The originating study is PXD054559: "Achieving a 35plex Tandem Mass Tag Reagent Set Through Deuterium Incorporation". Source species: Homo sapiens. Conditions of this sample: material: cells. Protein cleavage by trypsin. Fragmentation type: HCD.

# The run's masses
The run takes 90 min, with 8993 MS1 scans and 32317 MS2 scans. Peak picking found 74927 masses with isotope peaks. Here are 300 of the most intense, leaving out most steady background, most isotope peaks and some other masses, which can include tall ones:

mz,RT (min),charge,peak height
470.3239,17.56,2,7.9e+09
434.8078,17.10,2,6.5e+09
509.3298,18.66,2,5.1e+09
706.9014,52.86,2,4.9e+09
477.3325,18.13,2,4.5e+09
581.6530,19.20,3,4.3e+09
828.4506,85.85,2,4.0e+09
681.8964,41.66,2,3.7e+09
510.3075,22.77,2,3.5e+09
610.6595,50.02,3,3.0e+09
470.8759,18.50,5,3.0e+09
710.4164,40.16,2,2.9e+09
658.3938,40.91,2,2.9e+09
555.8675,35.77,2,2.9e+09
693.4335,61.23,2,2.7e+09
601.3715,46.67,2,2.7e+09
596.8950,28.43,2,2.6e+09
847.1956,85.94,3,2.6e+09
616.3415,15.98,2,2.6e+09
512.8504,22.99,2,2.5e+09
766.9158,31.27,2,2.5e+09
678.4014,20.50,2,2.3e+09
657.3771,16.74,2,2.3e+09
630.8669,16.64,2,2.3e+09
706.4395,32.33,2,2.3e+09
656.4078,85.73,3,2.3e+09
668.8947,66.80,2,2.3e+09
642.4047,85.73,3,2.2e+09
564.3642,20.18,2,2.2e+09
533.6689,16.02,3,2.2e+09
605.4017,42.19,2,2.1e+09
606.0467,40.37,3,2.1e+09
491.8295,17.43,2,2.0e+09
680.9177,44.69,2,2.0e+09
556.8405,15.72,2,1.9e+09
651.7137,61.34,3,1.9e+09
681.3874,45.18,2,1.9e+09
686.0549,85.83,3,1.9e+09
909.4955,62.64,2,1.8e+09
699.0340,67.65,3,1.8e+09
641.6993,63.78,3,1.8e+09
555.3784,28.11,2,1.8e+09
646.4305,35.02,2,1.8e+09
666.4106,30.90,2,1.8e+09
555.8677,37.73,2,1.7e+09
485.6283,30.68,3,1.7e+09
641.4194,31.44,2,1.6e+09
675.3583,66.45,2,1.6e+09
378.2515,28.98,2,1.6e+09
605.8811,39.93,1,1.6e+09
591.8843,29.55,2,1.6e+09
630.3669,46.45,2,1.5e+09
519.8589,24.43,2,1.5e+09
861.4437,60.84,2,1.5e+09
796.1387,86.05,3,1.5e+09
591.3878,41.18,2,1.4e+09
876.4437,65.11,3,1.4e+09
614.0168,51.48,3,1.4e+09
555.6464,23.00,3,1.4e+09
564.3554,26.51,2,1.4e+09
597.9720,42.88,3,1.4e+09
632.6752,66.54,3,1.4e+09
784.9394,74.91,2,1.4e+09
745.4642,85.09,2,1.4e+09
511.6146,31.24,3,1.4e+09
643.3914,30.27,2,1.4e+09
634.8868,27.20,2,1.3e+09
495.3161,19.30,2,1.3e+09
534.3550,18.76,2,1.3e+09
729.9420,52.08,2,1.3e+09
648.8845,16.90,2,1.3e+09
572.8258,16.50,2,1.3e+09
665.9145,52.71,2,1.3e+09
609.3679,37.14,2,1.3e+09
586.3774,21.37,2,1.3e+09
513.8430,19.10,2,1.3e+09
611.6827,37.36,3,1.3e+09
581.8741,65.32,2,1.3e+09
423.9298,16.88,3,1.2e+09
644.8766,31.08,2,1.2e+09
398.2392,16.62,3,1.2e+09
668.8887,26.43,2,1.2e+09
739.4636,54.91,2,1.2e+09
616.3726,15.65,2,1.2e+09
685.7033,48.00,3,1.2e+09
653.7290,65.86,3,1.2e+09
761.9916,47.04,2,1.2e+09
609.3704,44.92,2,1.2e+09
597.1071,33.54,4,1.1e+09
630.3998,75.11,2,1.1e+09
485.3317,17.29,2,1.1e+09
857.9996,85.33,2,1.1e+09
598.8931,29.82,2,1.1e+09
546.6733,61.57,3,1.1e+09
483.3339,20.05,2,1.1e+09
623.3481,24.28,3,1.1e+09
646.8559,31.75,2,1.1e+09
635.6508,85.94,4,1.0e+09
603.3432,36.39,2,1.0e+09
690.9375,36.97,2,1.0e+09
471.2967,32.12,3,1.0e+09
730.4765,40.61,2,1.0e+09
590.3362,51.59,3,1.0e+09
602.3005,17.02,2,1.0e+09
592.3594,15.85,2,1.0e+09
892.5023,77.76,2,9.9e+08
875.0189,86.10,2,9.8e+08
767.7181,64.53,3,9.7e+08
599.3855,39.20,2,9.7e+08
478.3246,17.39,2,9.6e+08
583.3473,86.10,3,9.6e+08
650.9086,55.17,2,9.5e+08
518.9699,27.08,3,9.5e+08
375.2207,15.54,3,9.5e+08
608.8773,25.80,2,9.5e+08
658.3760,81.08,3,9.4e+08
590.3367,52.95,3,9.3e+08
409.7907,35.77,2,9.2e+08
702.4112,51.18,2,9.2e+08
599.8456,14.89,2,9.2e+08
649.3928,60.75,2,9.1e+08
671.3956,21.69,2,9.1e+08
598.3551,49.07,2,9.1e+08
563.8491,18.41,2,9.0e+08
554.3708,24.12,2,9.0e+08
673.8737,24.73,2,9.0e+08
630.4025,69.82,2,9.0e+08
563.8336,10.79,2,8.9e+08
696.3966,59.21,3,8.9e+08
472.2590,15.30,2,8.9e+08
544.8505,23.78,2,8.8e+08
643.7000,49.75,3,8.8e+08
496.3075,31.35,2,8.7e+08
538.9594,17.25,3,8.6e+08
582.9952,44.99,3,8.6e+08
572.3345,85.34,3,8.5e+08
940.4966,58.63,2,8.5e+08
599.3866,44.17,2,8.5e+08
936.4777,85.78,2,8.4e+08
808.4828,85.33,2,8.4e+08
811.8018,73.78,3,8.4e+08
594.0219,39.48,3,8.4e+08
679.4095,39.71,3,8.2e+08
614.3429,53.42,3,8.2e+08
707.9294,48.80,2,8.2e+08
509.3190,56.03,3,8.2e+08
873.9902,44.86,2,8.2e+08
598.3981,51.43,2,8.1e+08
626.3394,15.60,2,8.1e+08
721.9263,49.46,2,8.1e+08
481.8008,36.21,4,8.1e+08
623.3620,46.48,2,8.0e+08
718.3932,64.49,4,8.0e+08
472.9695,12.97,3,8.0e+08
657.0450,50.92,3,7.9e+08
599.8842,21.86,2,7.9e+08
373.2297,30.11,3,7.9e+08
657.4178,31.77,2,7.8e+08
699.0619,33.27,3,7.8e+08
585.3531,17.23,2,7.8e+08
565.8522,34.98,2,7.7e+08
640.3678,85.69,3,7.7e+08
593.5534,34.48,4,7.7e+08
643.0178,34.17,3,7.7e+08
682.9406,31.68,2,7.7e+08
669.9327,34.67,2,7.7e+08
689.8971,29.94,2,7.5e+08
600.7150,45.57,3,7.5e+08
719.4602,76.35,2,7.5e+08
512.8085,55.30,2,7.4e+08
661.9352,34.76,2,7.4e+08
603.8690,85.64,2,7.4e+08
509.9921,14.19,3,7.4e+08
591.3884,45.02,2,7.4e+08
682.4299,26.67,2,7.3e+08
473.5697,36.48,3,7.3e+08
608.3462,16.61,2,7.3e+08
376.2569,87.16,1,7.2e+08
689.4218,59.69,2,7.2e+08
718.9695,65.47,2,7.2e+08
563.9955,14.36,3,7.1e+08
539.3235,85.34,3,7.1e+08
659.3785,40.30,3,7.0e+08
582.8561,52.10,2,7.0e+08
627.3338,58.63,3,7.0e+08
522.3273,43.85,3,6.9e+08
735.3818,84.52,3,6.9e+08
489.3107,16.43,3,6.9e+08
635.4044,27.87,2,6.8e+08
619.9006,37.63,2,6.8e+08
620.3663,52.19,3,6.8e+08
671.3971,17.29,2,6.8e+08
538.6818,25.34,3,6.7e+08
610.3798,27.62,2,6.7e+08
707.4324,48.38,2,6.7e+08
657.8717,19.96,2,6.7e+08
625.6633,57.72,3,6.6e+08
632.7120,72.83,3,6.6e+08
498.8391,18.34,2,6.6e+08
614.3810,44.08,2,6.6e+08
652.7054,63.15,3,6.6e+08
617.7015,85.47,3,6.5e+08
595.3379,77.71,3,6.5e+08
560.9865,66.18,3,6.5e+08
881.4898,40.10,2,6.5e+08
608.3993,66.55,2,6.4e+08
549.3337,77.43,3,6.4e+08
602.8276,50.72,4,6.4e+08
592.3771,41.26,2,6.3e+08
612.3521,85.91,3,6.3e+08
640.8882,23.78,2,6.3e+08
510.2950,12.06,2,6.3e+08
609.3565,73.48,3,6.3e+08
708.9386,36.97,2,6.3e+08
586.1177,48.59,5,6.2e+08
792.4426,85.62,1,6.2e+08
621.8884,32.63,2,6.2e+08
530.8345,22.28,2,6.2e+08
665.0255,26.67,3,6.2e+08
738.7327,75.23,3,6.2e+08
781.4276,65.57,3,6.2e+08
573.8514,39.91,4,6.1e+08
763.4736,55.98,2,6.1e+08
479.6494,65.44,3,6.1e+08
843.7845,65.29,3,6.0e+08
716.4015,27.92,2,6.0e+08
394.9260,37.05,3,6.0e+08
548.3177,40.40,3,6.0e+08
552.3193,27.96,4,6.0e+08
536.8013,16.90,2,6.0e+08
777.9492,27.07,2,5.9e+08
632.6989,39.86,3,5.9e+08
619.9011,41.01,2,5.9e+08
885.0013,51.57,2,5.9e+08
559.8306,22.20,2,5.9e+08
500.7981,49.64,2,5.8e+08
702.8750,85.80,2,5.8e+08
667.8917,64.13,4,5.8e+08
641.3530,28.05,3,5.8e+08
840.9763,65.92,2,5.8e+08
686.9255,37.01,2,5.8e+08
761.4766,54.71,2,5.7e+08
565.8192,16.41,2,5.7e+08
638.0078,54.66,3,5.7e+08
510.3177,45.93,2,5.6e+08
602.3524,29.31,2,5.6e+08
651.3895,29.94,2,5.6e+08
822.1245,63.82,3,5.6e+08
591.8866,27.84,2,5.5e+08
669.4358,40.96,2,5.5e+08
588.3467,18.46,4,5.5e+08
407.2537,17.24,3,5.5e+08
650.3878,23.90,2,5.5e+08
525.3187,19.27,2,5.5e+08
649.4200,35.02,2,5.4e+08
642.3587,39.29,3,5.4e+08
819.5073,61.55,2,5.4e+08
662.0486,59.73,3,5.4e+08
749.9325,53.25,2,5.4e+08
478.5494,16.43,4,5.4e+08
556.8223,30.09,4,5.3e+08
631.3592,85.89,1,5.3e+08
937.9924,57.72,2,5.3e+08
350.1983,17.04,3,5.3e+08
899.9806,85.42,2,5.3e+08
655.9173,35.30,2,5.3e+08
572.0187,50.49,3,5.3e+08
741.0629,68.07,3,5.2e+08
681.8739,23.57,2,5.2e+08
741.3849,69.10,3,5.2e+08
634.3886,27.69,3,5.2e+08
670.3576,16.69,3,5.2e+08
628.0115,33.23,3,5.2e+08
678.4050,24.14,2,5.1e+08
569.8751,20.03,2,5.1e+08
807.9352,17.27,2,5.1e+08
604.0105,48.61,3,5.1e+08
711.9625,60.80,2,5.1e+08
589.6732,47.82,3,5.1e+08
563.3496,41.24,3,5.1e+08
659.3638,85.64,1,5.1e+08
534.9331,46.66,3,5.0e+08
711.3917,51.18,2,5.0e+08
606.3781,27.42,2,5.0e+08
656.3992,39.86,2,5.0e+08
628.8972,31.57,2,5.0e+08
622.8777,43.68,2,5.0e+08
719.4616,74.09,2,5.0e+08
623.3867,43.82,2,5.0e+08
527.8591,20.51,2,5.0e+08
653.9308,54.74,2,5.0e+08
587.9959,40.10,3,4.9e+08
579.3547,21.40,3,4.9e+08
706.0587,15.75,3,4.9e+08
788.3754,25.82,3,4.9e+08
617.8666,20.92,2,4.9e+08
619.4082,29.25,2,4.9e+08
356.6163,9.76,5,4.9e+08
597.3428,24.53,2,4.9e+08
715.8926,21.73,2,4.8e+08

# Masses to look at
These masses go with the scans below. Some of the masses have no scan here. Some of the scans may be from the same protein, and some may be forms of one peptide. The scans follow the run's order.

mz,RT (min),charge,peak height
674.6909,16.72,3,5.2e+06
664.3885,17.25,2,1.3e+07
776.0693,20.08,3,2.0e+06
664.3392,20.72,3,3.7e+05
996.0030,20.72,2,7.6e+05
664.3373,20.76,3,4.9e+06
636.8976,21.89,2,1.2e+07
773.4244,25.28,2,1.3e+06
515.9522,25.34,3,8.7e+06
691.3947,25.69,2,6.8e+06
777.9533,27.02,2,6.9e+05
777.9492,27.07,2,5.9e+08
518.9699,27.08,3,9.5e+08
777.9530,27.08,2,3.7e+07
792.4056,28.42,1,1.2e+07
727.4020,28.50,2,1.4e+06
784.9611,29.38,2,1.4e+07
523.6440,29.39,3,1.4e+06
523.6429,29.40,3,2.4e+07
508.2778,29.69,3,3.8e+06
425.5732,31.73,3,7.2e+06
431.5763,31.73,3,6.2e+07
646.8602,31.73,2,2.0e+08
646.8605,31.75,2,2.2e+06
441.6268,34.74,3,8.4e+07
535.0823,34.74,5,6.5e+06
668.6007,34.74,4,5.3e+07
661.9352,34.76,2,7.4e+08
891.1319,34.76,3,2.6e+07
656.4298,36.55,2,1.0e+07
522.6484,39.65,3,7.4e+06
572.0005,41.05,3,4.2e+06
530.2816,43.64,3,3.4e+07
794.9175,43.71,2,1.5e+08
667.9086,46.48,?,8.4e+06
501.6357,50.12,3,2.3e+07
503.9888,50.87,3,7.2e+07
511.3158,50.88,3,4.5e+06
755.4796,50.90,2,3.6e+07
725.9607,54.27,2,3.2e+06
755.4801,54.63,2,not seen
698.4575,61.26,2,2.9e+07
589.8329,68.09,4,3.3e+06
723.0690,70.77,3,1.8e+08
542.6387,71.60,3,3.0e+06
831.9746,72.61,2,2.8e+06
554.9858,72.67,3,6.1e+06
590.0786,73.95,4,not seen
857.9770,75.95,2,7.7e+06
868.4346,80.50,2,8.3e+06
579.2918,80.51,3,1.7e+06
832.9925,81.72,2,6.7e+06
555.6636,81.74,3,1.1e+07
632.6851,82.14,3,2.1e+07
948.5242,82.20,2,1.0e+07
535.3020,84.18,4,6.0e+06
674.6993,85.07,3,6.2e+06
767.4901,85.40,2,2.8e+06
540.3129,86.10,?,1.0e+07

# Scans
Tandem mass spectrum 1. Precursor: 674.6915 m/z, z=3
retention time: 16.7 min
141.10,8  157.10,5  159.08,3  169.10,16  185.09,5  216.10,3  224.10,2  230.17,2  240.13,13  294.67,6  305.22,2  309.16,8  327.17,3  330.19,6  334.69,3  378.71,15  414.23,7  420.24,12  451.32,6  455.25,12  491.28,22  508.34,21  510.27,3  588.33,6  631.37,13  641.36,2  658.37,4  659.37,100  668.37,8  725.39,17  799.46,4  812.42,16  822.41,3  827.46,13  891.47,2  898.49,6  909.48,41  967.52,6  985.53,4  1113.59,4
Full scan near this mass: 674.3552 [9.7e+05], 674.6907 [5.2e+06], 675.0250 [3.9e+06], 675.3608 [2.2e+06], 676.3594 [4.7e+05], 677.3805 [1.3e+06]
Annotation: 141.10 (int AP-CO); 157.10 (int PS-CO); 159.08 (int AS); 169.10 (int AP); 185.09 (int PS); 216.10 (int SQ); 240.13 (int APA); 305.22 (intact tag); 327.17 (int PAAS); 334.69 (y3++); 420.24 (b1); 451.32 (y1); 455.25 (y6++); 491.28 (b2); 508.34 (y2); 510.27 (y7-H2O++); 588.33 (b3); 631.37 (a4); 641.36 (b4-H2O); 659.37 (b4); 668.37 (y3); 725.39 (y4); 799.46 (a6); 812.42 (y5); 827.46 (b6); 891.47 (y6-H2O); 898.49 (b7); 909.48 (y6); 967.52 (b8-H2O); 985.53 (b8); 1113.59 (b9)
First choice: [+304.2071]-DAPAPAASQPSGC[+57.0215]GK[+304.2071] (secure)

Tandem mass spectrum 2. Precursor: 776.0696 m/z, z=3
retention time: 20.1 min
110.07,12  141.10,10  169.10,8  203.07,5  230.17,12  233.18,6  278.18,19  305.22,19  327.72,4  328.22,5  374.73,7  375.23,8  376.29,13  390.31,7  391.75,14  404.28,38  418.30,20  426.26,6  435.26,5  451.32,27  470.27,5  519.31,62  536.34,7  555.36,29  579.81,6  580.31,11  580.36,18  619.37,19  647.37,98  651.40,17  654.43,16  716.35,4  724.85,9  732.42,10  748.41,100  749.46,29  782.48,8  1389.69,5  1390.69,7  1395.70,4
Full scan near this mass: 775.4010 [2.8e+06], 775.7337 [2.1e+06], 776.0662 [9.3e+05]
Annotation: 110.07 (imm(H)); 278.18 (b2++); 305.22 (intact tag); 327.72 (b3++); 328.22 (b3++ 13C); 374.73 (y4++); 375.23 (y4++ 13C); 390.31 (a1); 391.75 (b4++); 418.30 (b1); 426.26 (b5-H2O++); 435.26 (b5++); 451.32 (y1); 555.36 (b2); 579.81 (b8++); 580.31 (b8++ 13C); 580.36 (y2); 651.40 (y3); 654.43 (b3); 782.48 (b4)
First choice: [+304.2071]-IHVQSSSDSSDEPAEK[+304.2071] at M+2 (secure)

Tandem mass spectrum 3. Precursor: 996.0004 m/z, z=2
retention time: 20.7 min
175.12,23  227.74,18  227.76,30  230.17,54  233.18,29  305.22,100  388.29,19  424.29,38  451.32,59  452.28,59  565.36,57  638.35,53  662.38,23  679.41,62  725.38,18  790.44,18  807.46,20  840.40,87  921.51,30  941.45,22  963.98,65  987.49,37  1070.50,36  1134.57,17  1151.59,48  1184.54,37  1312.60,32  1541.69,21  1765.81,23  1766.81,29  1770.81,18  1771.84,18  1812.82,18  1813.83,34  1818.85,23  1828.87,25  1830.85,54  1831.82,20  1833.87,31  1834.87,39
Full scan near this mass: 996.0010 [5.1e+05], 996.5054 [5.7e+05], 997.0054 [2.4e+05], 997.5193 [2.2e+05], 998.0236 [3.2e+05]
Annotation: 305.22 (intact tag); 424.29 (a1); 451.32 (y1); 452.28 (b1); 565.36 (y2); 638.35 (b3); 662.38 (y3-NH3); 679.41 (y3); 725.38 (b4); 790.44 (y4-NH3); 807.46 (y4); 840.40 (b5); 921.51 (y5); 941.45 (b6); 987.49 (precursor-NH3++); 1070.50 (b7); 1134.57 (y7-NH3); 1151.59 (y7); 1184.54 (b8); 1312.60 (b9)
First choice: [+304.2071]-FGESDTENQNNK[+304.2071] (secure)

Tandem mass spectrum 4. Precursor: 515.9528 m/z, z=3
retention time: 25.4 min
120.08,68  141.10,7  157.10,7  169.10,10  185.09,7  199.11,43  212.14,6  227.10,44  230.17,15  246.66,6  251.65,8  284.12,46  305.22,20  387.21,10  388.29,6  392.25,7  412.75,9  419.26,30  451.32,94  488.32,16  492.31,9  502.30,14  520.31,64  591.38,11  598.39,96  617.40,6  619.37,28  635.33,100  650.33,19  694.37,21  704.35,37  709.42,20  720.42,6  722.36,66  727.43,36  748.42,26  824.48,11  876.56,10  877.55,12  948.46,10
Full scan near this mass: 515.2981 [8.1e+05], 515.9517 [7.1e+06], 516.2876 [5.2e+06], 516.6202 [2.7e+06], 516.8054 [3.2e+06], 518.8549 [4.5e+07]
Annotation: 120.08 (imm(F)); 157.10 (int SP-CO); 185.09 (int SP); 199.11 (int PE-CO); 227.10 (int PE); 305.22 (intact tag); 412.75 (y4++); 419.26 (b1); 451.32 (y1); 492.31 (a2); 502.30 (b2-H2O); 520.31 (b2); 598.39 (y2); 635.33 (b3); 694.37 (a4); 704.35 (b4-H2O); 709.42 (y3-H2O); 722.36 (b4); 727.43 (y3); 824.48 (y4); 948.46 (b6)
First choice: [+304.2071]-NTDSPEFK[+304.2071] (secure)

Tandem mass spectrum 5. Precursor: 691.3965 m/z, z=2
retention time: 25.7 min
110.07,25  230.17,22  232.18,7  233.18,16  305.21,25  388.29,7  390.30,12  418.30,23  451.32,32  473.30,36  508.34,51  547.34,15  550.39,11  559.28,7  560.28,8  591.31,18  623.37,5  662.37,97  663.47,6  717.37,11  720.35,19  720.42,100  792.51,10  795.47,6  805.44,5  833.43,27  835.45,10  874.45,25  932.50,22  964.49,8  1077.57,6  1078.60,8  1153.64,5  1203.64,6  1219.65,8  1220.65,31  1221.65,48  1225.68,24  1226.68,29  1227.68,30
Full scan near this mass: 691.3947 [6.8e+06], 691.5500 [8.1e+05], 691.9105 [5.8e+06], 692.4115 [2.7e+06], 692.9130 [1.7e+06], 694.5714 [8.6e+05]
Annotation: 305.21 (intact tag); 390.30 (a1); 418.30 (b1); 451.32 (y1); 508.34 (y2); 547.34 (b2); 623.37 (y3); 662.37 (b3); 720.42 (y4); 835.45 (y5); 874.45 (b5); 964.49 (y6)
First choice: [+304.2071]-LEDPDGK[+304.2071] (secure)

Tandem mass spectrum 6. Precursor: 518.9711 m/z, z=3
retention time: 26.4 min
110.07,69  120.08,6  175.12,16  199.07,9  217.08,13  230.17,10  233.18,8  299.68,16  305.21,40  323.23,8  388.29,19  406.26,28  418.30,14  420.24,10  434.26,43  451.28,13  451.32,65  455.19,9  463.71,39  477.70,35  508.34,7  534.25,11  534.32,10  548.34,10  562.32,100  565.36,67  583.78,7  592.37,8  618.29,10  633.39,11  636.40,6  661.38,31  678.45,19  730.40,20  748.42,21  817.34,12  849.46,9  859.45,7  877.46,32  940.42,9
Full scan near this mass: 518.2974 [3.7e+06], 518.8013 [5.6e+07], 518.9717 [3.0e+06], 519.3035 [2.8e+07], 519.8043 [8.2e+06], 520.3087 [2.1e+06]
Annotation: 199.07 (int SE-H2O); 217.08 (int SE); 305.21 (intact tag); 406.26 (a1); 434.26 (b1); 451.32 (y1); 534.32 (a2); 548.34 (y2-NH3); 562.32 (b2); 565.36 (y2); 633.39 (a3); 661.38 (b3); 678.45 (y3); 730.40 (b4-H2O); 748.42 (b4); 849.46 (a5); 859.45 (b5-H2O); 877.46 (b5)
First choice: [+304.2071]-EQVSELNK[+304.2071] (secure)

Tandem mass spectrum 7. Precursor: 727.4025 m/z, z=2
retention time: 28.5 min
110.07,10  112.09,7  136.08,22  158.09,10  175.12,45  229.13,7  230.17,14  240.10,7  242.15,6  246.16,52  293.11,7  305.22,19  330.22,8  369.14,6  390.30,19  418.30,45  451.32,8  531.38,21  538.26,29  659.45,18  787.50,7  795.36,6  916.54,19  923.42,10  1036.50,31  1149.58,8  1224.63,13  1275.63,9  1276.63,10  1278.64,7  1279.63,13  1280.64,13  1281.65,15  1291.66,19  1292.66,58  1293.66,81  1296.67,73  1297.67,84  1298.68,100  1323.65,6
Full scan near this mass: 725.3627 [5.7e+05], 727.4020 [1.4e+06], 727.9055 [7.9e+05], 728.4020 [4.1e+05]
Annotation: 112.09 (imm(R-NH3)); 136.08 (imm(Y)); 158.09 (y1-NH3); 175.12 (y1); 229.13 (y2-NH3); 246.16 (y2); 305.22 (intact tag); 390.30 (a1); 418.30 (b1); 531.38 (b2); 538.26 (y4); 659.45 (b3); 787.50 (b4); 795.36 (y6); 916.54 (b5); 923.42 (y7); 1036.50 (y8)
First choice: [+304.2071]-IIQQEYEAR (secure)

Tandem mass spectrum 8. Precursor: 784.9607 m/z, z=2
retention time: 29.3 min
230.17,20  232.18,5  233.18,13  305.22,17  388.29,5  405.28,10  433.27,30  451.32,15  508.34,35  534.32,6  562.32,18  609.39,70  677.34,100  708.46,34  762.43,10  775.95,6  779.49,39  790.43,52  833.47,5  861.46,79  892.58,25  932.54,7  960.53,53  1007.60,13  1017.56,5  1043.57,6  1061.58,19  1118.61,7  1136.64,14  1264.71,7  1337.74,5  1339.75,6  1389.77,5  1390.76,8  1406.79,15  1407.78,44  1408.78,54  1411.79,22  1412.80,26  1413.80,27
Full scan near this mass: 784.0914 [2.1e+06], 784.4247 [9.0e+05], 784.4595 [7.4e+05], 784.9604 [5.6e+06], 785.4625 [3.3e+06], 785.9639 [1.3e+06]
Annotation: 305.22 (intact tag); 405.28 (a1); 433.27 (b1); 451.32 (y1); 508.34 (y2); 534.32 (a2); 562.32 (b2); 609.39 (y3); 677.34 (b3); 708.46 (y4); 762.43 (a4); 775.95 (precursor-H2O++); 779.49 (y5); 790.43 (b4); 833.47 (a5); 861.46 (b5); 892.58 (y6); 932.54 (a6); 960.53 (b6); 1007.60 (y7); 1043.57 (b7-H2O); 1061.58 (b7); 1118.61 (b8); 1136.64 (y8)
First choice: [+304.2071]-QEDIAVTGK[+304.2071] (secure)

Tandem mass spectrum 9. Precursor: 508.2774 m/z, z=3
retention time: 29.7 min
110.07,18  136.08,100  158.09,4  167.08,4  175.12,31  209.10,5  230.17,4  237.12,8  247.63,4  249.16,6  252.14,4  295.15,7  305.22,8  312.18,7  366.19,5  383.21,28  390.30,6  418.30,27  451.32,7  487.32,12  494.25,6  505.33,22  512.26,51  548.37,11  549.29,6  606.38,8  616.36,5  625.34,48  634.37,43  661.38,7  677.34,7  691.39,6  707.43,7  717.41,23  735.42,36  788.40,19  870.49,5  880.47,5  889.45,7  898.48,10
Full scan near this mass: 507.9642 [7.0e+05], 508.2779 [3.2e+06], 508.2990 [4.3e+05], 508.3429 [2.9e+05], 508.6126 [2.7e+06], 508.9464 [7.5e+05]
Annotation: 110.07 (imm(H)); 136.08 (imm(Y)); 158.09 (y1-NH3); 175.12 (y1); 209.10 (int AH); 247.63 (y4-H2O++); 295.15 (y2-NH3); 305.22 (intact tag); 312.18 (y2); 366.19 (y3-NH3); 383.21 (y3); 390.30 (a1); 418.30 (b1); 487.32 (b2-H2O); 494.25 (y4-H2O); 505.33 (b2); 512.26 (y4); 606.38 (a3); 616.36 (b3-H2O); 625.34 (y5); 634.37 (b3); 707.43 (a4); 717.41 (b4-H2O); 735.42 (b4); 788.40 (y6); 870.49 (a5); 880.47 (b5-H2O); 889.45 (y7); 898.48 (b5)
First choice: [+304.2071]-LSETYLEAHR (secure)

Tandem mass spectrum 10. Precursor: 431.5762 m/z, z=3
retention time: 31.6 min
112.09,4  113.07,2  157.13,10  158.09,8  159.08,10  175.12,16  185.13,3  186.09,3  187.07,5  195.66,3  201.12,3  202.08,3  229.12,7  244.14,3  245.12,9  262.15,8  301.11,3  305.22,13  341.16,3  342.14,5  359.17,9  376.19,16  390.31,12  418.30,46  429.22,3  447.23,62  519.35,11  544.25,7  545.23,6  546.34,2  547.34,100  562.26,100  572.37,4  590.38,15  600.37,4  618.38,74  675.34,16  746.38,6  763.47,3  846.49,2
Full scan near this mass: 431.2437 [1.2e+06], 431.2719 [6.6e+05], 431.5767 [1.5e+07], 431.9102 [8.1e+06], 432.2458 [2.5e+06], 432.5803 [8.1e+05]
Annotation: 112.09 (imm(R-NH3)); 157.13 (int AL-CO); 158.09 (y1-NH3); 159.08 (int DA-CO); 175.12 (y1); 185.13 (int AL); 186.09 (int AN); 187.07 (int DA); 201.12 (int LD-CO); 202.08 (int NS); 229.12 (int LD); 244.14 (y2-H2O); 245.12 (y2-NH3); 262.15 (y2); 301.11 (int DAN); 305.22 (intact tag); 359.17 (y3-NH3); 376.19 (y3); 390.31 (a1); 418.30 (b1); 429.22 (y4-H2O); 447.23 (y4); 519.35 (a2); 544.25 (y5-H2O); 545.23 (y5-NH3); 547.34 (b2); 562.26 (y5); 590.38 (a3); 600.37 (b3-H2O); 618.38 (b3); 675.34 (y6); 746.38 (y7); 846.49 (b5)
First choice: [+304.2071]-LEALDANSR (secure)

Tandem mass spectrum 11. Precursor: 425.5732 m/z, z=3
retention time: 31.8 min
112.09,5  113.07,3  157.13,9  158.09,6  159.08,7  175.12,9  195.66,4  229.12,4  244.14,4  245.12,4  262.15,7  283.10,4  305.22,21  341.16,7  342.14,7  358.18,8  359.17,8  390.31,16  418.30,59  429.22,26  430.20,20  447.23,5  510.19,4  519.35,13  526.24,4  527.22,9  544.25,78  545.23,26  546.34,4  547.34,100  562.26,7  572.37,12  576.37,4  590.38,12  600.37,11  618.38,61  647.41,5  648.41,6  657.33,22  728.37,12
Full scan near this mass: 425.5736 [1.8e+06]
Annotation: no ion series assigned
First choice: unknown

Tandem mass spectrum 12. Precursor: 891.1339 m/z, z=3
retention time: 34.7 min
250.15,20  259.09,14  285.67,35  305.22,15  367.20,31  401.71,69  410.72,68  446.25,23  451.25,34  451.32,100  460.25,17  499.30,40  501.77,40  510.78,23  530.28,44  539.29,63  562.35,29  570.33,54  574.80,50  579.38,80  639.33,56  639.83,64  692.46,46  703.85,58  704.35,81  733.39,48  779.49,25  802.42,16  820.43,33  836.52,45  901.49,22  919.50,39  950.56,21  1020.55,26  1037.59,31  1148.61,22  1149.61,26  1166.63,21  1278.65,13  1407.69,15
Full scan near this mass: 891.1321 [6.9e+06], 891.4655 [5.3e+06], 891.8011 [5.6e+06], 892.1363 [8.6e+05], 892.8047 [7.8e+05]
Annotation: 250.15 (b2++); 259.09 (int EE); 285.67 (b3++); 305.22 (intact tag); 367.20 (b4++); 401.71 (b5-H2O++); 410.72 (b5++); 451.25 (b6-H2O++); 451.32 (y1); 460.25 (b6++); 499.30 (b2); 501.77 (b7-H2O++); 510.78 (b7++); 530.28 (b8-H2O++); 539.29 (b8++); 562.35 (y2-NH3); 570.33 (b3); 574.80 (b9++); 579.38 (y2); 639.33 (b10++); 639.83 (b10++ 13C); 692.46 (y3); 703.85 (b11++); 704.35 (b11++ 13C); 733.39 (b4); 779.49 (y4); 802.42 (b5-H2O); 820.43 (b5); 836.52 (y5); 901.49 (b6-H2O); 919.50 (b6); 950.56 (y6); 1020.55 (b7); 1037.59 (y7); 1148.61 (b9); 1149.61 (y8-NH3); 1166.63 (y8)
First choice: [+304.2071]-GHAYSVTGAEEVESNGSLQK[+304.2071] (secure)

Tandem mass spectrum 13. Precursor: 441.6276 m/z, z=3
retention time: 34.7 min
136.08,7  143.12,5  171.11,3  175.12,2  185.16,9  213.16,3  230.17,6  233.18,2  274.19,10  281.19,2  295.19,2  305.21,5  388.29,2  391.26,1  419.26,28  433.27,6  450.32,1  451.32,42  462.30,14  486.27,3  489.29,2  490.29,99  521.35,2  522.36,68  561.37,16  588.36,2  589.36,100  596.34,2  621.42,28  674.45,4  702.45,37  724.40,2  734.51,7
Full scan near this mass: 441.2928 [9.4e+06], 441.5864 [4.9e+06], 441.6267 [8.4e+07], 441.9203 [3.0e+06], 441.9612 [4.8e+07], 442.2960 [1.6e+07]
Annotation: 143.12 (int AV-CO); 171.11 (int AV); 185.16 (int VI-CO); 213.16 (int VI); 305.21 (intact tag); 391.26 (a1); 419.26 (b1); 451.32 (y1); 462.30 (a2); 490.29 (b2); 522.36 (y2); 561.37 (a3); 589.36 (b3); 621.42 (y3); 674.45 (a4); 702.45 (b4); 734.51 (y4)
First choice: [+304.2071]-NAVIVAK[+304.2071] (secure)

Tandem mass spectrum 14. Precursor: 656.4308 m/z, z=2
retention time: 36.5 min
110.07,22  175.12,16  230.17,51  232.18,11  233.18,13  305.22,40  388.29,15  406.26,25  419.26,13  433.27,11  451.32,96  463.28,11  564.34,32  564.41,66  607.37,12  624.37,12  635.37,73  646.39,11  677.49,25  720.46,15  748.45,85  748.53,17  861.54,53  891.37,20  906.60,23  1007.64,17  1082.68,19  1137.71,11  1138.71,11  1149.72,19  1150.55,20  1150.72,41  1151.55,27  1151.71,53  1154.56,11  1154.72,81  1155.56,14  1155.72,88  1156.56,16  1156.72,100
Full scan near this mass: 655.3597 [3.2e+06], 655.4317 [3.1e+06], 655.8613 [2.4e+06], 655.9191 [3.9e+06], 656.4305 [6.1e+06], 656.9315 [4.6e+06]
Annotation: 305.22 (intact tag); 406.26 (b1); 451.32 (y1); 463.28 (b2); 564.34 (b3); 564.41 (y2); 607.37 (a4); 635.37 (b4); 677.49 (y3); 720.46 (a5); 748.45 (b5); 748.53 (y4); 861.54 (b6); 906.60 (y6)
First choice: [+304.2071]-TGTAILK[+304.2071] (secure)

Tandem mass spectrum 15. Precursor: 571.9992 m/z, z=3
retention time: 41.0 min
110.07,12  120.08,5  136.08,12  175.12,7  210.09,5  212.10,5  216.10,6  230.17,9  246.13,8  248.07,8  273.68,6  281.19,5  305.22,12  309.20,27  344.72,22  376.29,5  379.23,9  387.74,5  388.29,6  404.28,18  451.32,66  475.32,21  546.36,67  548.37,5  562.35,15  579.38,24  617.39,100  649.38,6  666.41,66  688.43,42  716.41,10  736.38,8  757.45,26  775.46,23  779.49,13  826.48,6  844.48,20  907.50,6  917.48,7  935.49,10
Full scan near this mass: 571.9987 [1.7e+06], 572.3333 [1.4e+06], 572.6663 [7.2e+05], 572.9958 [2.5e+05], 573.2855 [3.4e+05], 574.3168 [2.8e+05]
Annotation: 216.10 (int SQ); 248.07 (int SC[+57.0215]); 305.22 (intact tag); 376.29 (a1); 404.28 (b1); 451.32 (y1); 475.32 (b2); 546.36 (b3); 562.35 (y2-NH3); 579.38 (y2); 617.39 (b4); 649.38 (y3-NH3); 666.41 (y3); 688.43 (b5); 757.45 (b6-H2O); 775.46 (b6); 779.49 (y4); 907.50 (a7); 917.48 (b7-H2O); 935.49 (b7)
First choice: [+304.2071]-VAAAASC[+57.0215]LSQK[+304.2071] (secure)

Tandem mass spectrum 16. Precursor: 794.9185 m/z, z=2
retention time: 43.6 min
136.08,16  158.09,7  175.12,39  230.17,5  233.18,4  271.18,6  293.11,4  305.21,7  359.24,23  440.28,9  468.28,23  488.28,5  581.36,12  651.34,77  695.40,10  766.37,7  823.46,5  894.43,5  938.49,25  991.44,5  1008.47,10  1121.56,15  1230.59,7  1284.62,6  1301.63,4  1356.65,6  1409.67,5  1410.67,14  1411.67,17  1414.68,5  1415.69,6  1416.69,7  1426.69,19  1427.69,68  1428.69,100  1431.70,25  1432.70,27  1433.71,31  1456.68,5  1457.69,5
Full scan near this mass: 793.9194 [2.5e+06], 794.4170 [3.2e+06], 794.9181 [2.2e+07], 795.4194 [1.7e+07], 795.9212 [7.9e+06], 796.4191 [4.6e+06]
Annotation: 136.08 (imm(Y)); 158.09 (y1-NH3); 175.12 (y1); 271.18 (y2-NH3); 293.11 (int YE); 305.21 (intact tag); 359.24 (y3); 440.28 (a1); 468.28 (b1); 488.28 (y4); 581.36 (b2); 651.34 (y5); 695.40 (b3); 766.37 (y6); 823.46 (b4); 894.43 (y7); 938.49 (b5); 991.44 (y8-NH3); 1008.47 (y8); 1121.56 (y9); 1230.59 (b7); 1284.62 (b8-NH3); 1301.63 (b8)
First choice: [+304.2071]-YLNQDYEALR (secure)

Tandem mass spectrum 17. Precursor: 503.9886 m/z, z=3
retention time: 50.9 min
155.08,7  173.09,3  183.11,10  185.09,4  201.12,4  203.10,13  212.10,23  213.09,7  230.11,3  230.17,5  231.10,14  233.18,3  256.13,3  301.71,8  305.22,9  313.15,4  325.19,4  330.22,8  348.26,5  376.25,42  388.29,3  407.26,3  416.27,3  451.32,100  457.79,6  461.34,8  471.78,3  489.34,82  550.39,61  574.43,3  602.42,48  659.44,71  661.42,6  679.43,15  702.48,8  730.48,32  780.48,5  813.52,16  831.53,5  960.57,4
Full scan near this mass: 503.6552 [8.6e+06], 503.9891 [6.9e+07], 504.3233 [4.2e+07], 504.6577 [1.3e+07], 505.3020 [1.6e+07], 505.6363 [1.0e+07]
Annotation: 155.08 (int AT-H2O); 173.09 (int AT); 203.10 (int TE-CO); 212.10 (int GAT-H2O); 213.09 (int TE-H2O); 230.11 (int GAT); 231.10 (int TE); 305.22 (intact tag); 348.26 (a1); 376.25 (b1); 451.32 (y1); 461.34 (a2); 489.34 (b2); 550.39 (y2); 574.43 (a3); 602.42 (b3); 659.44 (b4); 661.42 (y3-H2O); 679.43 (y3); 702.48 (a5); 730.48 (b5); 780.48 (y4); 813.52 (b6-H2O); 831.53 (b6); 960.57 (b7)
First choice: [+304.2071]-AILGATEVK[+304.2071] (secure)

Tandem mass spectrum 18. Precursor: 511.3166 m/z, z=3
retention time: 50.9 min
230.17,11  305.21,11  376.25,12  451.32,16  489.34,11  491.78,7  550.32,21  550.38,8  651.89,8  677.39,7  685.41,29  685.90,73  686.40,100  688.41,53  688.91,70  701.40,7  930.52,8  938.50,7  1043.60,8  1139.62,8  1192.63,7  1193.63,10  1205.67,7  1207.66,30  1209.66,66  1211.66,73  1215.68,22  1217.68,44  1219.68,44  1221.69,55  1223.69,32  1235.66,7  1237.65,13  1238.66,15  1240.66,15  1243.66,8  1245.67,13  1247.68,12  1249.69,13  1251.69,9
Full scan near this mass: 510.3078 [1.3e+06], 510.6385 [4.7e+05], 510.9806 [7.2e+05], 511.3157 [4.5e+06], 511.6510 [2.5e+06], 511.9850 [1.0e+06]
Annotation: 305.21 (intact tag); 376.25 (b1); 451.32 (y1); 489.34 (b2); 550.38 (y2); 930.52 (y6); 1043.60 (y7)
First choice: [+304.2071]-AILGATEVK[+304.2071] + a sodium ion in place of a proton (+21.982 Da) (site open) (uncertain)

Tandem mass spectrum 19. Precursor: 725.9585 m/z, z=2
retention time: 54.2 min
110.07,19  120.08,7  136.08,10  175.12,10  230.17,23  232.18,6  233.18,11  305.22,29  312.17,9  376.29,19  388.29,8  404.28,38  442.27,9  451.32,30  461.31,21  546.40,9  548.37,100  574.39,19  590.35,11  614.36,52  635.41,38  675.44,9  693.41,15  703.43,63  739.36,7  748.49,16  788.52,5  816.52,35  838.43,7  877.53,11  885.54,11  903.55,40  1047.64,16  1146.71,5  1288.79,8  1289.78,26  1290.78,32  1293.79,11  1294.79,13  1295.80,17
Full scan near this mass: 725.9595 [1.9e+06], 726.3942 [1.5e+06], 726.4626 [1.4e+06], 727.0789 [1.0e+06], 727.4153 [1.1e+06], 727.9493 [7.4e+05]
Annotation: 305.22 (intact tag); 376.29 (a1); 404.28 (b1); 451.32 (y1); 461.31 (b2); 546.40 (a3); 548.37 (y2); 574.39 (b3); 635.41 (y3); 675.44 (a4); 703.43 (b4); 748.49 (y4); 788.52 (a5); 816.52 (b5); 877.53 (y5); 885.54 (b6-H2O); 903.55 (b6); 1047.64 (y7)
First choice: [+304.2071]-VGLELSPK[+304.2071] (secure)

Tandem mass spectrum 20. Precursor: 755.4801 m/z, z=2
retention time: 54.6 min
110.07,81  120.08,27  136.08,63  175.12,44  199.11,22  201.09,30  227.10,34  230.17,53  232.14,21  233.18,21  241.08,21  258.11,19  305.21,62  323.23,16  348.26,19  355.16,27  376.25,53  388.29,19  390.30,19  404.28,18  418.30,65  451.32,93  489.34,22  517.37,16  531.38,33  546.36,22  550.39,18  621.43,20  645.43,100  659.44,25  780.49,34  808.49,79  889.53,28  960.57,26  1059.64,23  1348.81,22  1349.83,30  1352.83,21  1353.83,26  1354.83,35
The same neutral mass as scan 17, at another charge, but 4 min later. Shared peaks include scan 17's b1, b2, b4, b7, y1 and y2.
Annotation: 305.21 (intact tag); 348.26 (a1); 376.25 (b1); 451.32 (y1); 489.34 (b2); 550.39 (y2); 659.44 (b4); 960.57 (b7); 1059.64 (b8)
First choice: [+304.2071]-AILGATEVK[+304.2071] (secure)

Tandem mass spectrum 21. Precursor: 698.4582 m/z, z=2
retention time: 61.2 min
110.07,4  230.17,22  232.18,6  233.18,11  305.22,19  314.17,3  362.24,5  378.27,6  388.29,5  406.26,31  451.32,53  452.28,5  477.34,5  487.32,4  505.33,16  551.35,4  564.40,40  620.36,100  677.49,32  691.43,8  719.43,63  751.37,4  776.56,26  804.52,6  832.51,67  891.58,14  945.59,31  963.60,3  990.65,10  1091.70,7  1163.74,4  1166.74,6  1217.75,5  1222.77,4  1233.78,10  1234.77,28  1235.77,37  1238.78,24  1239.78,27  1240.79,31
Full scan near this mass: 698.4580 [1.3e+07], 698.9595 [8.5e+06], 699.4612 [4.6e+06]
Annotation: 305.22 (intact tag); 314.17 (int VDV); 378.27 (a1); 406.26 (b1); 451.32 (y1); 477.34 (a2); 487.32 (b2-H2O); 505.33 (b2); 564.40 (y2); 620.36 (b3); 677.49 (y3); 691.43 (a4); 719.43 (b4); 776.56 (y4); 804.52 (a5); 832.51 (b5); 891.58 (y5); 945.59 (b6); 990.65 (y6)
First choice: [+304.2071]-TVDVLLK[+304.2071] (secure)

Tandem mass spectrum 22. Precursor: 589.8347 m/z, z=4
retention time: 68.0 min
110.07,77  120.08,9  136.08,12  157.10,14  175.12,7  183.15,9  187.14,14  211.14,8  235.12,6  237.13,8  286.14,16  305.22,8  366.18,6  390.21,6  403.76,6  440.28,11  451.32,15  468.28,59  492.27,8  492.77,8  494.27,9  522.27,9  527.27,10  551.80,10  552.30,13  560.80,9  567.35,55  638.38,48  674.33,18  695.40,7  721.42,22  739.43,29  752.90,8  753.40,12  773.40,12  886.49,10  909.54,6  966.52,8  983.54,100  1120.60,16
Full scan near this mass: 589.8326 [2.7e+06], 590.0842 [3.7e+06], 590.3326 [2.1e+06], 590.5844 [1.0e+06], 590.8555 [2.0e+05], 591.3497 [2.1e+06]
Annotation: 110.07 (imm(H)); 120.08 (imm(F)); 136.08 (imm(Y)); 157.10 (int GV); 175.12 (y1); 183.15 (int PL-CO); 211.14 (int PL); 235.12 (int HP); 237.13 (int VH); 286.14 (int GVE); 305.22 (intact tag); 366.18 (int EVH); 390.21 (y3); 440.28 (a1); 468.28 (b1); 492.27 (y8++); 492.77 (y8++ 13C); 527.27 (y4); 551.80 (y9-H2O++); 552.30 (y9-H2O++ 13C); 560.80 (y9++); 567.35 (b2); 638.38 (b3); 674.33 (y5); 721.42 (b4-H2O); 739.43 (b4); 752.90 (y13++); 753.40 (y13++ 13C); 773.40 (y6); 886.49 (y7); 909.54 (b6); 966.52 (y8-NH3); 983.54 (y8); 1120.60 (y9)
First choice: [+304.2071]-YVATLGVEVHPLVFHTNR (secure)

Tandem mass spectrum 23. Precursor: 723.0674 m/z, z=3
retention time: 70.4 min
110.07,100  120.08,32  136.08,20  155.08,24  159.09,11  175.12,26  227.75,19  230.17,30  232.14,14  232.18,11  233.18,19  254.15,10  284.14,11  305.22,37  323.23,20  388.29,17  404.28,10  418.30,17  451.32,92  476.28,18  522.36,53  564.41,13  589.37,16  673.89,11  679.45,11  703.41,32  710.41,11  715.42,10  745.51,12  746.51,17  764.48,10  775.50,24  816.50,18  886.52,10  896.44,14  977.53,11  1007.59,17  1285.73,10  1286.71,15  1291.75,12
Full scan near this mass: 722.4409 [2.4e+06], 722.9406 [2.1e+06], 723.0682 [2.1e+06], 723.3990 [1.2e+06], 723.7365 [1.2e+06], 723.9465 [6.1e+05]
Annotation: 254.15 (int PGV); 305.22 (intact tag); 451.32 (y1); 476.28 (b2); 522.36 (y2); 589.37 (b3); 703.41 (b4); 775.50 (y5); 816.50 (b5)
First choice: [+304.2071]-GNINIC[+57.0215]LMGDPGVAK[+304.2071] (secure)

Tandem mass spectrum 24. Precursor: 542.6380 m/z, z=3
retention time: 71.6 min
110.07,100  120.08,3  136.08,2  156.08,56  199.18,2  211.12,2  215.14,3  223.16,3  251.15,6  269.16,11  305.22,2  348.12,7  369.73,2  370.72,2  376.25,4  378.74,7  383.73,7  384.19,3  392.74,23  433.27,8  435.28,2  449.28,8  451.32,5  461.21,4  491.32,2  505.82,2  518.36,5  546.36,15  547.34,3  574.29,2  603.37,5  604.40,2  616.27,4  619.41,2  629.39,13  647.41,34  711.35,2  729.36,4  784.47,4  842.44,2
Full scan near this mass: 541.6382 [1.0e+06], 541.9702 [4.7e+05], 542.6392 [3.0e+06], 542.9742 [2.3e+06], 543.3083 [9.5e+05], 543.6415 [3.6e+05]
Annotation: 110.07 (imm(H)); 156.08 (y1); 215.14 (int LT); 251.15 (y2-H2O); 269.16 (y2); 305.22 (intact tag); 348.12 (int TMD); 376.25 (b1); 383.73 (b5-H2O++); 384.19 (y3); 392.74 (b5++); 433.27 (b2); 449.28 (b6++); 461.21 (int ITMD); 505.82 (b7++); 518.36 (a3); 546.36 (b3); 547.34 (b8-H2O++); 616.27 (y5); 619.41 (a4); 629.39 (b4-H2O); 647.41 (b4); 711.35 (y6-H2O); 729.36 (y6); 784.47 (b5); 842.44 (y7)
First choice: [+304.2071]-AGLTHIITMDLH (uncertain); or [+304.2071]-AGLTHLITMDLH (uncertain)

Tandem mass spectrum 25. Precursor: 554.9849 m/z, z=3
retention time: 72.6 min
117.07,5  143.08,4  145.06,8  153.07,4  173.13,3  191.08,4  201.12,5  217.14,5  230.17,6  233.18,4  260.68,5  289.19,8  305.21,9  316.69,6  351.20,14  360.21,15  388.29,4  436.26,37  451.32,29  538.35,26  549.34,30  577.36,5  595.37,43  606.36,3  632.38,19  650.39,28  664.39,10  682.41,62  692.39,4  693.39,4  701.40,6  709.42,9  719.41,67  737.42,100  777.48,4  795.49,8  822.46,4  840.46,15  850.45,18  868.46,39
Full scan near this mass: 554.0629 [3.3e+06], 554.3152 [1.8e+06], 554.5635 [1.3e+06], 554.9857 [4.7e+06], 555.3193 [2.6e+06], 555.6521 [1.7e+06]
Annotation: 117.07 (int SG-CO); 145.06 (int SG); 173.13 (int LS-CO); 201.12 (int LS); 260.68 (y2-H2O++); 289.19 (y3-H2O++); 305.21 (intact tag); 436.26 (b1); 451.32 (y1); 538.35 (y2); 549.34 (b2); 577.36 (y3-H2O); 595.37 (y3); 632.38 (b3-H2O); 650.39 (b3); 664.39 (y4-H2O); 682.41 (y4); 709.42 (a4); 719.41 (b4-H2O); 737.42 (b4); 777.48 (y5-H2O); 795.49 (y5); 840.46 (a5); 850.45 (b5-H2O); 868.46 (b5)
First choice: [+304.2071]-MLTSMLSGSK[+304.2071] (secure)

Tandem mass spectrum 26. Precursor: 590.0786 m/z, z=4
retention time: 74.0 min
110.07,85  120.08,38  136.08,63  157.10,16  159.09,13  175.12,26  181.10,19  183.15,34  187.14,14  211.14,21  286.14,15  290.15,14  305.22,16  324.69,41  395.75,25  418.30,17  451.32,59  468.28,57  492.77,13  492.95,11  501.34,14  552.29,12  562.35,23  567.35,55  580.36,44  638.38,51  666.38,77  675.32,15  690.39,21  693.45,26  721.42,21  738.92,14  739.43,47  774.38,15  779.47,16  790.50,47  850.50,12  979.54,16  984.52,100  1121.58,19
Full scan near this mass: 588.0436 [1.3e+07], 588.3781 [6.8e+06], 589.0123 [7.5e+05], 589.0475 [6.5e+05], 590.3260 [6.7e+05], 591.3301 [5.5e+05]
Compared with scan 22, the neutral mass is about 0.98 Da heavier. Recurring here: scan 22's b1, b2, b3, b4 and y1. Moved by the same mass, divided by the ion's charge: that scan's y5 to 675.32, y6 to 774.38, y8 to 984.52, y8++ to 492.77, y9 to 1121.58.
Annotation: 110.07 (imm(H)); 120.08 (imm(F)); 136.08 (imm(Y)); 157.10 (int GV); 175.12 (y1); 183.15 (int PL-CO); 211.14 (int PL); 286.14 (int GVE); 290.15 (y2); 305.22 (intact tag); 468.28 (b1); 492.77 (y8++); 552.29 (y9-H2O++); 567.35 (b2); 638.38 (b3); 675.32 (y5); 721.42 (b4-H2O); 739.43 (b4); 774.38 (y6); 984.52 (y8); 1121.58 (y9)
First choice: [+304.2071]-YVATLGVEVHPLVFHTN[+0.9840]R (secure)

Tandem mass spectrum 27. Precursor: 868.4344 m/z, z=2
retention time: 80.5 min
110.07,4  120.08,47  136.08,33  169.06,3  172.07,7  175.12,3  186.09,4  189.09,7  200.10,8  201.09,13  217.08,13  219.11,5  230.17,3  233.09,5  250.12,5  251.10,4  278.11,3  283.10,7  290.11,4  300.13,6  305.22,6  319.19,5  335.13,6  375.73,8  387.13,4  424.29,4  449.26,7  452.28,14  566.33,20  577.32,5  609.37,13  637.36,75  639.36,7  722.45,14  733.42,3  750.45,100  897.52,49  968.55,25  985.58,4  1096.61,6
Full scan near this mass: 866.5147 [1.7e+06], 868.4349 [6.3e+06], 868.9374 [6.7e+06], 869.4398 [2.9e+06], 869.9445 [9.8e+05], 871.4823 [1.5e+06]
Annotation: 120.08 (imm(F)); 136.08 (imm(Y)); 172.07 (int GN); 186.09 (int NA); 189.09 (int SE-CO); 200.10 (int AQ); 201.09 (y2-H2O); 217.08 (int SE); 219.11 (int FA); 233.09 (int YS-H2O); 250.12 (int NY-CO); 251.10 (int YS); 278.11 (int NY); 300.13 (int QGN); 305.22 (intact tag); 335.13 (int GNY); 424.29 (a1); 452.28 (b1); 566.33 (b2); 609.37 (a3); 637.36 (b3); 722.45 (a4); 733.42 (b4-NH3); 750.45 (b4); 897.52 (b5); 968.55 (b6); 1096.61 (b7)
First choice: [+304.2071]-FNALFAQGNYSEA (secure)

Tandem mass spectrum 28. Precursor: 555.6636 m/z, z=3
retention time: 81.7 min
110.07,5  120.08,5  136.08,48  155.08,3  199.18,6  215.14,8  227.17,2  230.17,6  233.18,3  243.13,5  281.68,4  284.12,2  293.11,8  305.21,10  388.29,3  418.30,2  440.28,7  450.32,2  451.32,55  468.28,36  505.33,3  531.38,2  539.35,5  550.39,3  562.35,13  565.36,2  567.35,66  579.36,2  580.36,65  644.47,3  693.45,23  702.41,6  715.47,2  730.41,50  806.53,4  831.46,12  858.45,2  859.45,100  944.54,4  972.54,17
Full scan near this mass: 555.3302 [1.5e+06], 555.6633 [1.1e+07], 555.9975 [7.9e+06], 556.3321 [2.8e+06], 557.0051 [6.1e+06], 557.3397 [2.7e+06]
Annotation: 136.08 (imm(Y)); 199.18 (int LL-CO); 215.14 (int EL-CO); 227.17 (int LL); 243.13 (int EL); 281.68 (y2-H2O++); 293.11 (int YE); 305.21 (intact tag); 440.28 (a1); 451.32 (y1); 468.28 (b1); 539.35 (a2); 562.35 (y2-H2O); 567.35 (b2); 580.36 (y2); 693.45 (y3); 702.41 (a3); 730.41 (b3); 806.53 (y4); 831.46 (a4); 859.45 (b4); 944.54 (a5); 972.54 (b5)
First choice: [+304.2071]-YVYELLEK[+304.2071] (secure)

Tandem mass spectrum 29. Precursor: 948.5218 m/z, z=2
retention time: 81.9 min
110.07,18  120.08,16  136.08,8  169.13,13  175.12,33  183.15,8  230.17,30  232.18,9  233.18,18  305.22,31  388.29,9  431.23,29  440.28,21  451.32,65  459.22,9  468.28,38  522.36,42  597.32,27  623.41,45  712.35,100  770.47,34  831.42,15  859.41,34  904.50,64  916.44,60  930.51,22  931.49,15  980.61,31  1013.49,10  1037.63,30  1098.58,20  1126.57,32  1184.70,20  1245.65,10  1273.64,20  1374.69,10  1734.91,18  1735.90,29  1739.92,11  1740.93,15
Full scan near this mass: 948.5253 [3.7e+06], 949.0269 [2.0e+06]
Annotation: 120.08 (imm(F)); 136.08 (imm(Y)); 305.22 (intact tag); 440.28 (a1); 451.32 (y1); 468.28 (b1); 522.36 (y2); 597.32 (b2); 623.41 (y3); 712.35 (b3); 770.47 (y4); 831.42 (a4); 859.41 (b4); 916.44 (b5); 980.61 (y6); 1013.49 (b6); 1037.63 (y7); 1098.58 (a7); 1126.57 (b7); 1184.70 (y8); 1245.65 (a8); 1273.64 (b8); 1374.69 (b9)
First choice: [+304.2071]-YEDFGPLFTAK[+304.2071] (secure)

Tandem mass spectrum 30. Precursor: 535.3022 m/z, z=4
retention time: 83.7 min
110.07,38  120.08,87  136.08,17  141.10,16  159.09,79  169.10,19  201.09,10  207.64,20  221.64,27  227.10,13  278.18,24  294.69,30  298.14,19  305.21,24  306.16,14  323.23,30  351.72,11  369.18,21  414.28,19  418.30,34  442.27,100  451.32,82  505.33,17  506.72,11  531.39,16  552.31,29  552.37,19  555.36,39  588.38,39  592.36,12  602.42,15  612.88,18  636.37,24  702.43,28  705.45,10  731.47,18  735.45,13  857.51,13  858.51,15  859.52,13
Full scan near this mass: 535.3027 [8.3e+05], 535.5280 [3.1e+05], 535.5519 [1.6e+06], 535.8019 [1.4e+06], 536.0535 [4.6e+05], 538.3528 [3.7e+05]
Annotation: 159.09 (imm(W)); 305.21 (intact tag); 418.30 (b1); 451.32 (y1); 531.39 (b2); 552.37 (y2); 602.42 (b3); 731.47 (b4); 859.52 (b6)
First choice: [+304.2071]-LLAEAGMPSPEWTK[+304.2071] (probable)

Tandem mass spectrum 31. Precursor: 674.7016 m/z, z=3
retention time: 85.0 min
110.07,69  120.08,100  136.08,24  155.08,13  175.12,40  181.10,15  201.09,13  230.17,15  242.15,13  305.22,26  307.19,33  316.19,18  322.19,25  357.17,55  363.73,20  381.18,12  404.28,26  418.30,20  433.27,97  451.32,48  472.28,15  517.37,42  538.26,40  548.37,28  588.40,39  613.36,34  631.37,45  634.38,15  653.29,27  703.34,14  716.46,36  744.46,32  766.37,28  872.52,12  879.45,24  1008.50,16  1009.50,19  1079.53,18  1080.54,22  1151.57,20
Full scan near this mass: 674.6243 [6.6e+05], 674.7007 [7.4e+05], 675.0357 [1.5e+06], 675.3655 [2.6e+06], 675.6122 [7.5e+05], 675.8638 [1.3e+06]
Annotation: 120.08 (imm(F)); 175.12 (y1); 201.09 (int AE); 242.15 (int LQ); 305.22 (intact tag); 322.19 (y2); 433.27 (b1); 538.26 (y4); 613.36 (b3-H2O); 631.37 (b3); 653.29 (y5); 716.46 (a4); 744.46 (b4); 766.37 (y6); 872.52 (b5); 879.45 (y7); 1008.50 (y8); 1009.50 (y8 13C); 1079.53 (y9); 1080.54 (y9 13C)
First choice: [+304.2071]-QPTLQAAELIDSEFR (secure)

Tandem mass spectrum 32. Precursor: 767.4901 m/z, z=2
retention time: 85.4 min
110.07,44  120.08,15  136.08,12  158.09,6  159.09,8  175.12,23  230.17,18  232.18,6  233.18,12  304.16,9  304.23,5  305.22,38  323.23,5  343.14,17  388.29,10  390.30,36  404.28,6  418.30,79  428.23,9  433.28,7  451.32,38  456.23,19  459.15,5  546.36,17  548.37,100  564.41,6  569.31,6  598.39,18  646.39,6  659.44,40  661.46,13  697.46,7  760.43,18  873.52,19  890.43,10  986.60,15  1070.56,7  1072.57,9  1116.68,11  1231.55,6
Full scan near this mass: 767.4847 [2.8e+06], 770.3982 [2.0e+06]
Annotation: 305.22 (intact tag); 343.14 (int PMN); 390.30 (a1); 418.30 (b1); 451.32 (y1); 456.23 (int PMNL); 548.37 (y2); 569.31 (int PMNLL); 646.39 (b3); 661.46 (y3); 760.43 (b4); 873.52 (b5); 986.60 (b6); 1116.68 (y7)
First choice: [+304.2071]-LPMNLLPK[+304.2071] (secure)

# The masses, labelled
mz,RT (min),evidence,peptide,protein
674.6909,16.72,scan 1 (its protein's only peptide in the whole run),[+304.2071]-DAPAPAASQPSGC[+57.0215]GK[+304.2071],SCLY (rests on one peptide)
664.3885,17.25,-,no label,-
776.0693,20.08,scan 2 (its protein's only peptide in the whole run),[+304.2071]-IHVQSSSDSSDEPAEK[+304.2071] at M+2,ARB2A (rests on one peptide)
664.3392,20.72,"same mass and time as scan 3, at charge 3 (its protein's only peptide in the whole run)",[+304.2071]-FGESDTENQNNK[+304.2071],EIF2AK1 (rests on one peptide)
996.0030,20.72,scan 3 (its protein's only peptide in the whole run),[+304.2071]-FGESDTENQNNK[+304.2071],EIF2AK1 (rests on one peptide)
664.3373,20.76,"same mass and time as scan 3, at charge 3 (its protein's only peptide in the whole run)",[+304.2071]-FGESDTENQNNK[+304.2071],EIF2AK1 (rests on one peptide)
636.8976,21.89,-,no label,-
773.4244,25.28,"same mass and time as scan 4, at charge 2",[+304.2071]-NTDSPEFK[+304.2071],CC2D1A
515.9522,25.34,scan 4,[+304.2071]-NTDSPEFK[+304.2071],CC2D1A
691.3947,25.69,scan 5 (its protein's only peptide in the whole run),[+304.2071]-LEDPDGK[+304.2071],TMED7 (or a close relative) (rests on one peptide)
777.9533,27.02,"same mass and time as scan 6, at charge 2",[+304.2071]-EQVSELNK[+304.2071],MIA2 (or a close relative)
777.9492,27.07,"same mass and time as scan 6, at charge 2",[+304.2071]-EQVSELNK[+304.2071],MIA2 (or a close relative)
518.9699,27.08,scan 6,[+304.2071]-EQVSELNK[+304.2071],MIA2 (or a close relative)
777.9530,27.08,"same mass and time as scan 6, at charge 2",[+304.2071]-EQVSELNK[+304.2071],MIA2 (or a close relative)
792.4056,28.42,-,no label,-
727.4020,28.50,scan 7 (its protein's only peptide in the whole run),[+304.2071]-IIQQEYEAR,TBC1D12 (rests on one peptide)
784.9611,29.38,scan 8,[+304.2071]-QEDIAVTGK[+304.2071],VCPIP1
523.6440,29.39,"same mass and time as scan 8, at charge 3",[+304.2071]-QEDIAVTGK[+304.2071],VCPIP1
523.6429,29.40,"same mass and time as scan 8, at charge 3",[+304.2071]-QEDIAVTGK[+304.2071],VCPIP1
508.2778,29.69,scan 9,[+304.2071]-LSETYLEAHR,MCM7
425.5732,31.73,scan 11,no label,-
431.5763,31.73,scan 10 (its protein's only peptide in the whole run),[+304.2071]-LEALDANSR,CLTA (rests on one peptide)
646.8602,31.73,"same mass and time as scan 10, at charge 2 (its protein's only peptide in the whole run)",[+304.2071]-LEALDANSR,CLTA (rests on one peptide)
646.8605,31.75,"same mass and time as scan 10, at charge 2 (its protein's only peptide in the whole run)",[+304.2071]-LEALDANSR,CLTA (rests on one peptide)
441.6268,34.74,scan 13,[+304.2071]-NAVIVAK[+304.2071],PRPSAP1 (or a close relative)
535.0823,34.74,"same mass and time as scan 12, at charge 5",[+304.2071]-GHAYSVTGAEEVESNGSLQK[+304.2071],CAPN2
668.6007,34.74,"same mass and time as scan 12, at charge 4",[+304.2071]-GHAYSVTGAEEVESNGSLQK[+304.2071],CAPN2
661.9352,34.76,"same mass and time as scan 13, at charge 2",[+304.2071]-NAVIVAK[+304.2071],PRPSAP1 (or a close relative)
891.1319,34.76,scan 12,[+304.2071]-GHAYSVTGAEEVESNGSLQK[+304.2071],CAPN2
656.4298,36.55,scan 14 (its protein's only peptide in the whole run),[+304.2071]-TGTAILK[+304.2071],ZHX1 (rests on one peptide)
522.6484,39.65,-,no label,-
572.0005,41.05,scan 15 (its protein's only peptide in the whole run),[+304.2071]-VAAAASC[+57.0215]LSQK[+304.2071],CCNB2 (rests on one peptide)
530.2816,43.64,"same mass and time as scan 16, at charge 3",[+304.2071]-YLNQDYEALR,CAPN2
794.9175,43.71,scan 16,[+304.2071]-YLNQDYEALR,CAPN2
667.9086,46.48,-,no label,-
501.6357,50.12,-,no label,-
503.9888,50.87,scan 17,[+304.2071]-AILGATEVK[+304.2071],FUCA2
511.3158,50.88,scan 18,[+304.2071]-AILGATEVK[+304.2071] + a sodium ion in place of a proton (+21.982 Da) (site open) (only a guess),"FUCA2, if the peptide is right"
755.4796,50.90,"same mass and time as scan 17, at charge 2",[+304.2071]-AILGATEVK[+304.2071],FUCA2
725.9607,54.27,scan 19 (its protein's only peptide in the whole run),[+304.2071]-VGLELSPK[+304.2071],SETD6 (rests on one peptide)
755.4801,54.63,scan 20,[+304.2071]-AILGATEVK[+304.2071],FUCA2
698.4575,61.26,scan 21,[+304.2071]-TVDVLLK[+304.2071],BTAF1
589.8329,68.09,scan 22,[+304.2071]-YVATLGVEVHPLVFHTNR,RAN
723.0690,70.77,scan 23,[+304.2071]-GNINIC[+57.0215]LMGDPGVAK[+304.2071],MCM7
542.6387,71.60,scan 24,[+304.2071]-AGLTHIITMDLH (I or L uncertain),PRPSAP1 (or a close relative)
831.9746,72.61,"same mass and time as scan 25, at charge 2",[+304.2071]-MLTSMLSGSK[+304.2071],TRUB1
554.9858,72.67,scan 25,[+304.2071]-MLTSMLSGSK[+304.2071],TRUB1
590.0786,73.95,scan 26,[+304.2071]-YVATLGVEVHPLVFHTN[+0.9840]R,RAN
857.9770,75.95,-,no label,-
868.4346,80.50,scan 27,[+304.2071]-FNALFAQGNYSEA,CLTC
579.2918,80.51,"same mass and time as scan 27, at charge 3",[+304.2071]-FNALFAQGNYSEA,CLTC
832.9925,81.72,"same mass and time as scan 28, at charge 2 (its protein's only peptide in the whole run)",[+304.2071]-YVYELLEK[+304.2071],ARB2A (rests on one peptide)
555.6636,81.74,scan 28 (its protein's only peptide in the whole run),[+304.2071]-YVYELLEK[+304.2071],ARB2A (rests on one peptide)
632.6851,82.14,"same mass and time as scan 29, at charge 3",[+304.2071]-YEDFGPLFTAK[+304.2071],FUCA2
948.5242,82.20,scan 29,[+304.2071]-YEDFGPLFTAK[+304.2071],FUCA2
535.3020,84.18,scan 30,[+304.2071]-LLAEAGMPSPEWTK[+304.2071],TRUB1
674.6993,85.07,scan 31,[+304.2071]-QPTLQAAELIDSEFR,BTAF1
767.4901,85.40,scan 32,[+304.2071]-LPMNLLPK[+304.2071],VCPIP1
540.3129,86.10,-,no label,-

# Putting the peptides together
- Scans 2 and 28: 2 peptides of Cotranscriptional regulator ARB2A (ARB2A, Q8WUF8). These scans cover residues 108-115 and 211-226 of its 416 residues.
- Scans 8 and 32: 2 peptides of Deubiquitinating protein VCPIP1 (VCPIP1, Q96JH7). These scans cover residues 369-376 and 871-879 of its 1222 residues.
- Scans 9 and 23: 2 peptides of DNA replication licensing factor MCM7 (MCM7, P33993). These scans cover residues 293-302 and 373-387 of its 719 residues.
- Scans 12 and 16: 2 peptides of Calpain-2 catalytic subunit (CAPN2, P17655). These scans cover residues 27-36 and 261-280 of its 700 residues.
- Scans 13 and 24: 2 peptides of Phosphoribosyl pyrophosphate synthase-associated protein 1 (PRPSAP1, Q14558). These scans cover residues 125-136 and 170-176 of its 356 residues. Each could also come from a close relative.
- Scans 17, 20 and 29: 2 peptides of Plasma alpha-L-fucosidase (FUCA2, Q9BTY2). These scans cover residues 100-110 and 415-423 of its 467 residues. Scan 18 may belong here too.
- Scans 21 and 31: 2 peptides of TATA-binding protein-associated factor 172 (BTAF1, O14981). These scans cover residues 187-201 and 390-396 of its 1849 residues.
- Scans 25 and 30: 2 peptides of Pseudouridylate synthase TRUB1 (TRUB1, Q8WWH5). These scans cover residues 93-106 and 138-147 of its 349 residues.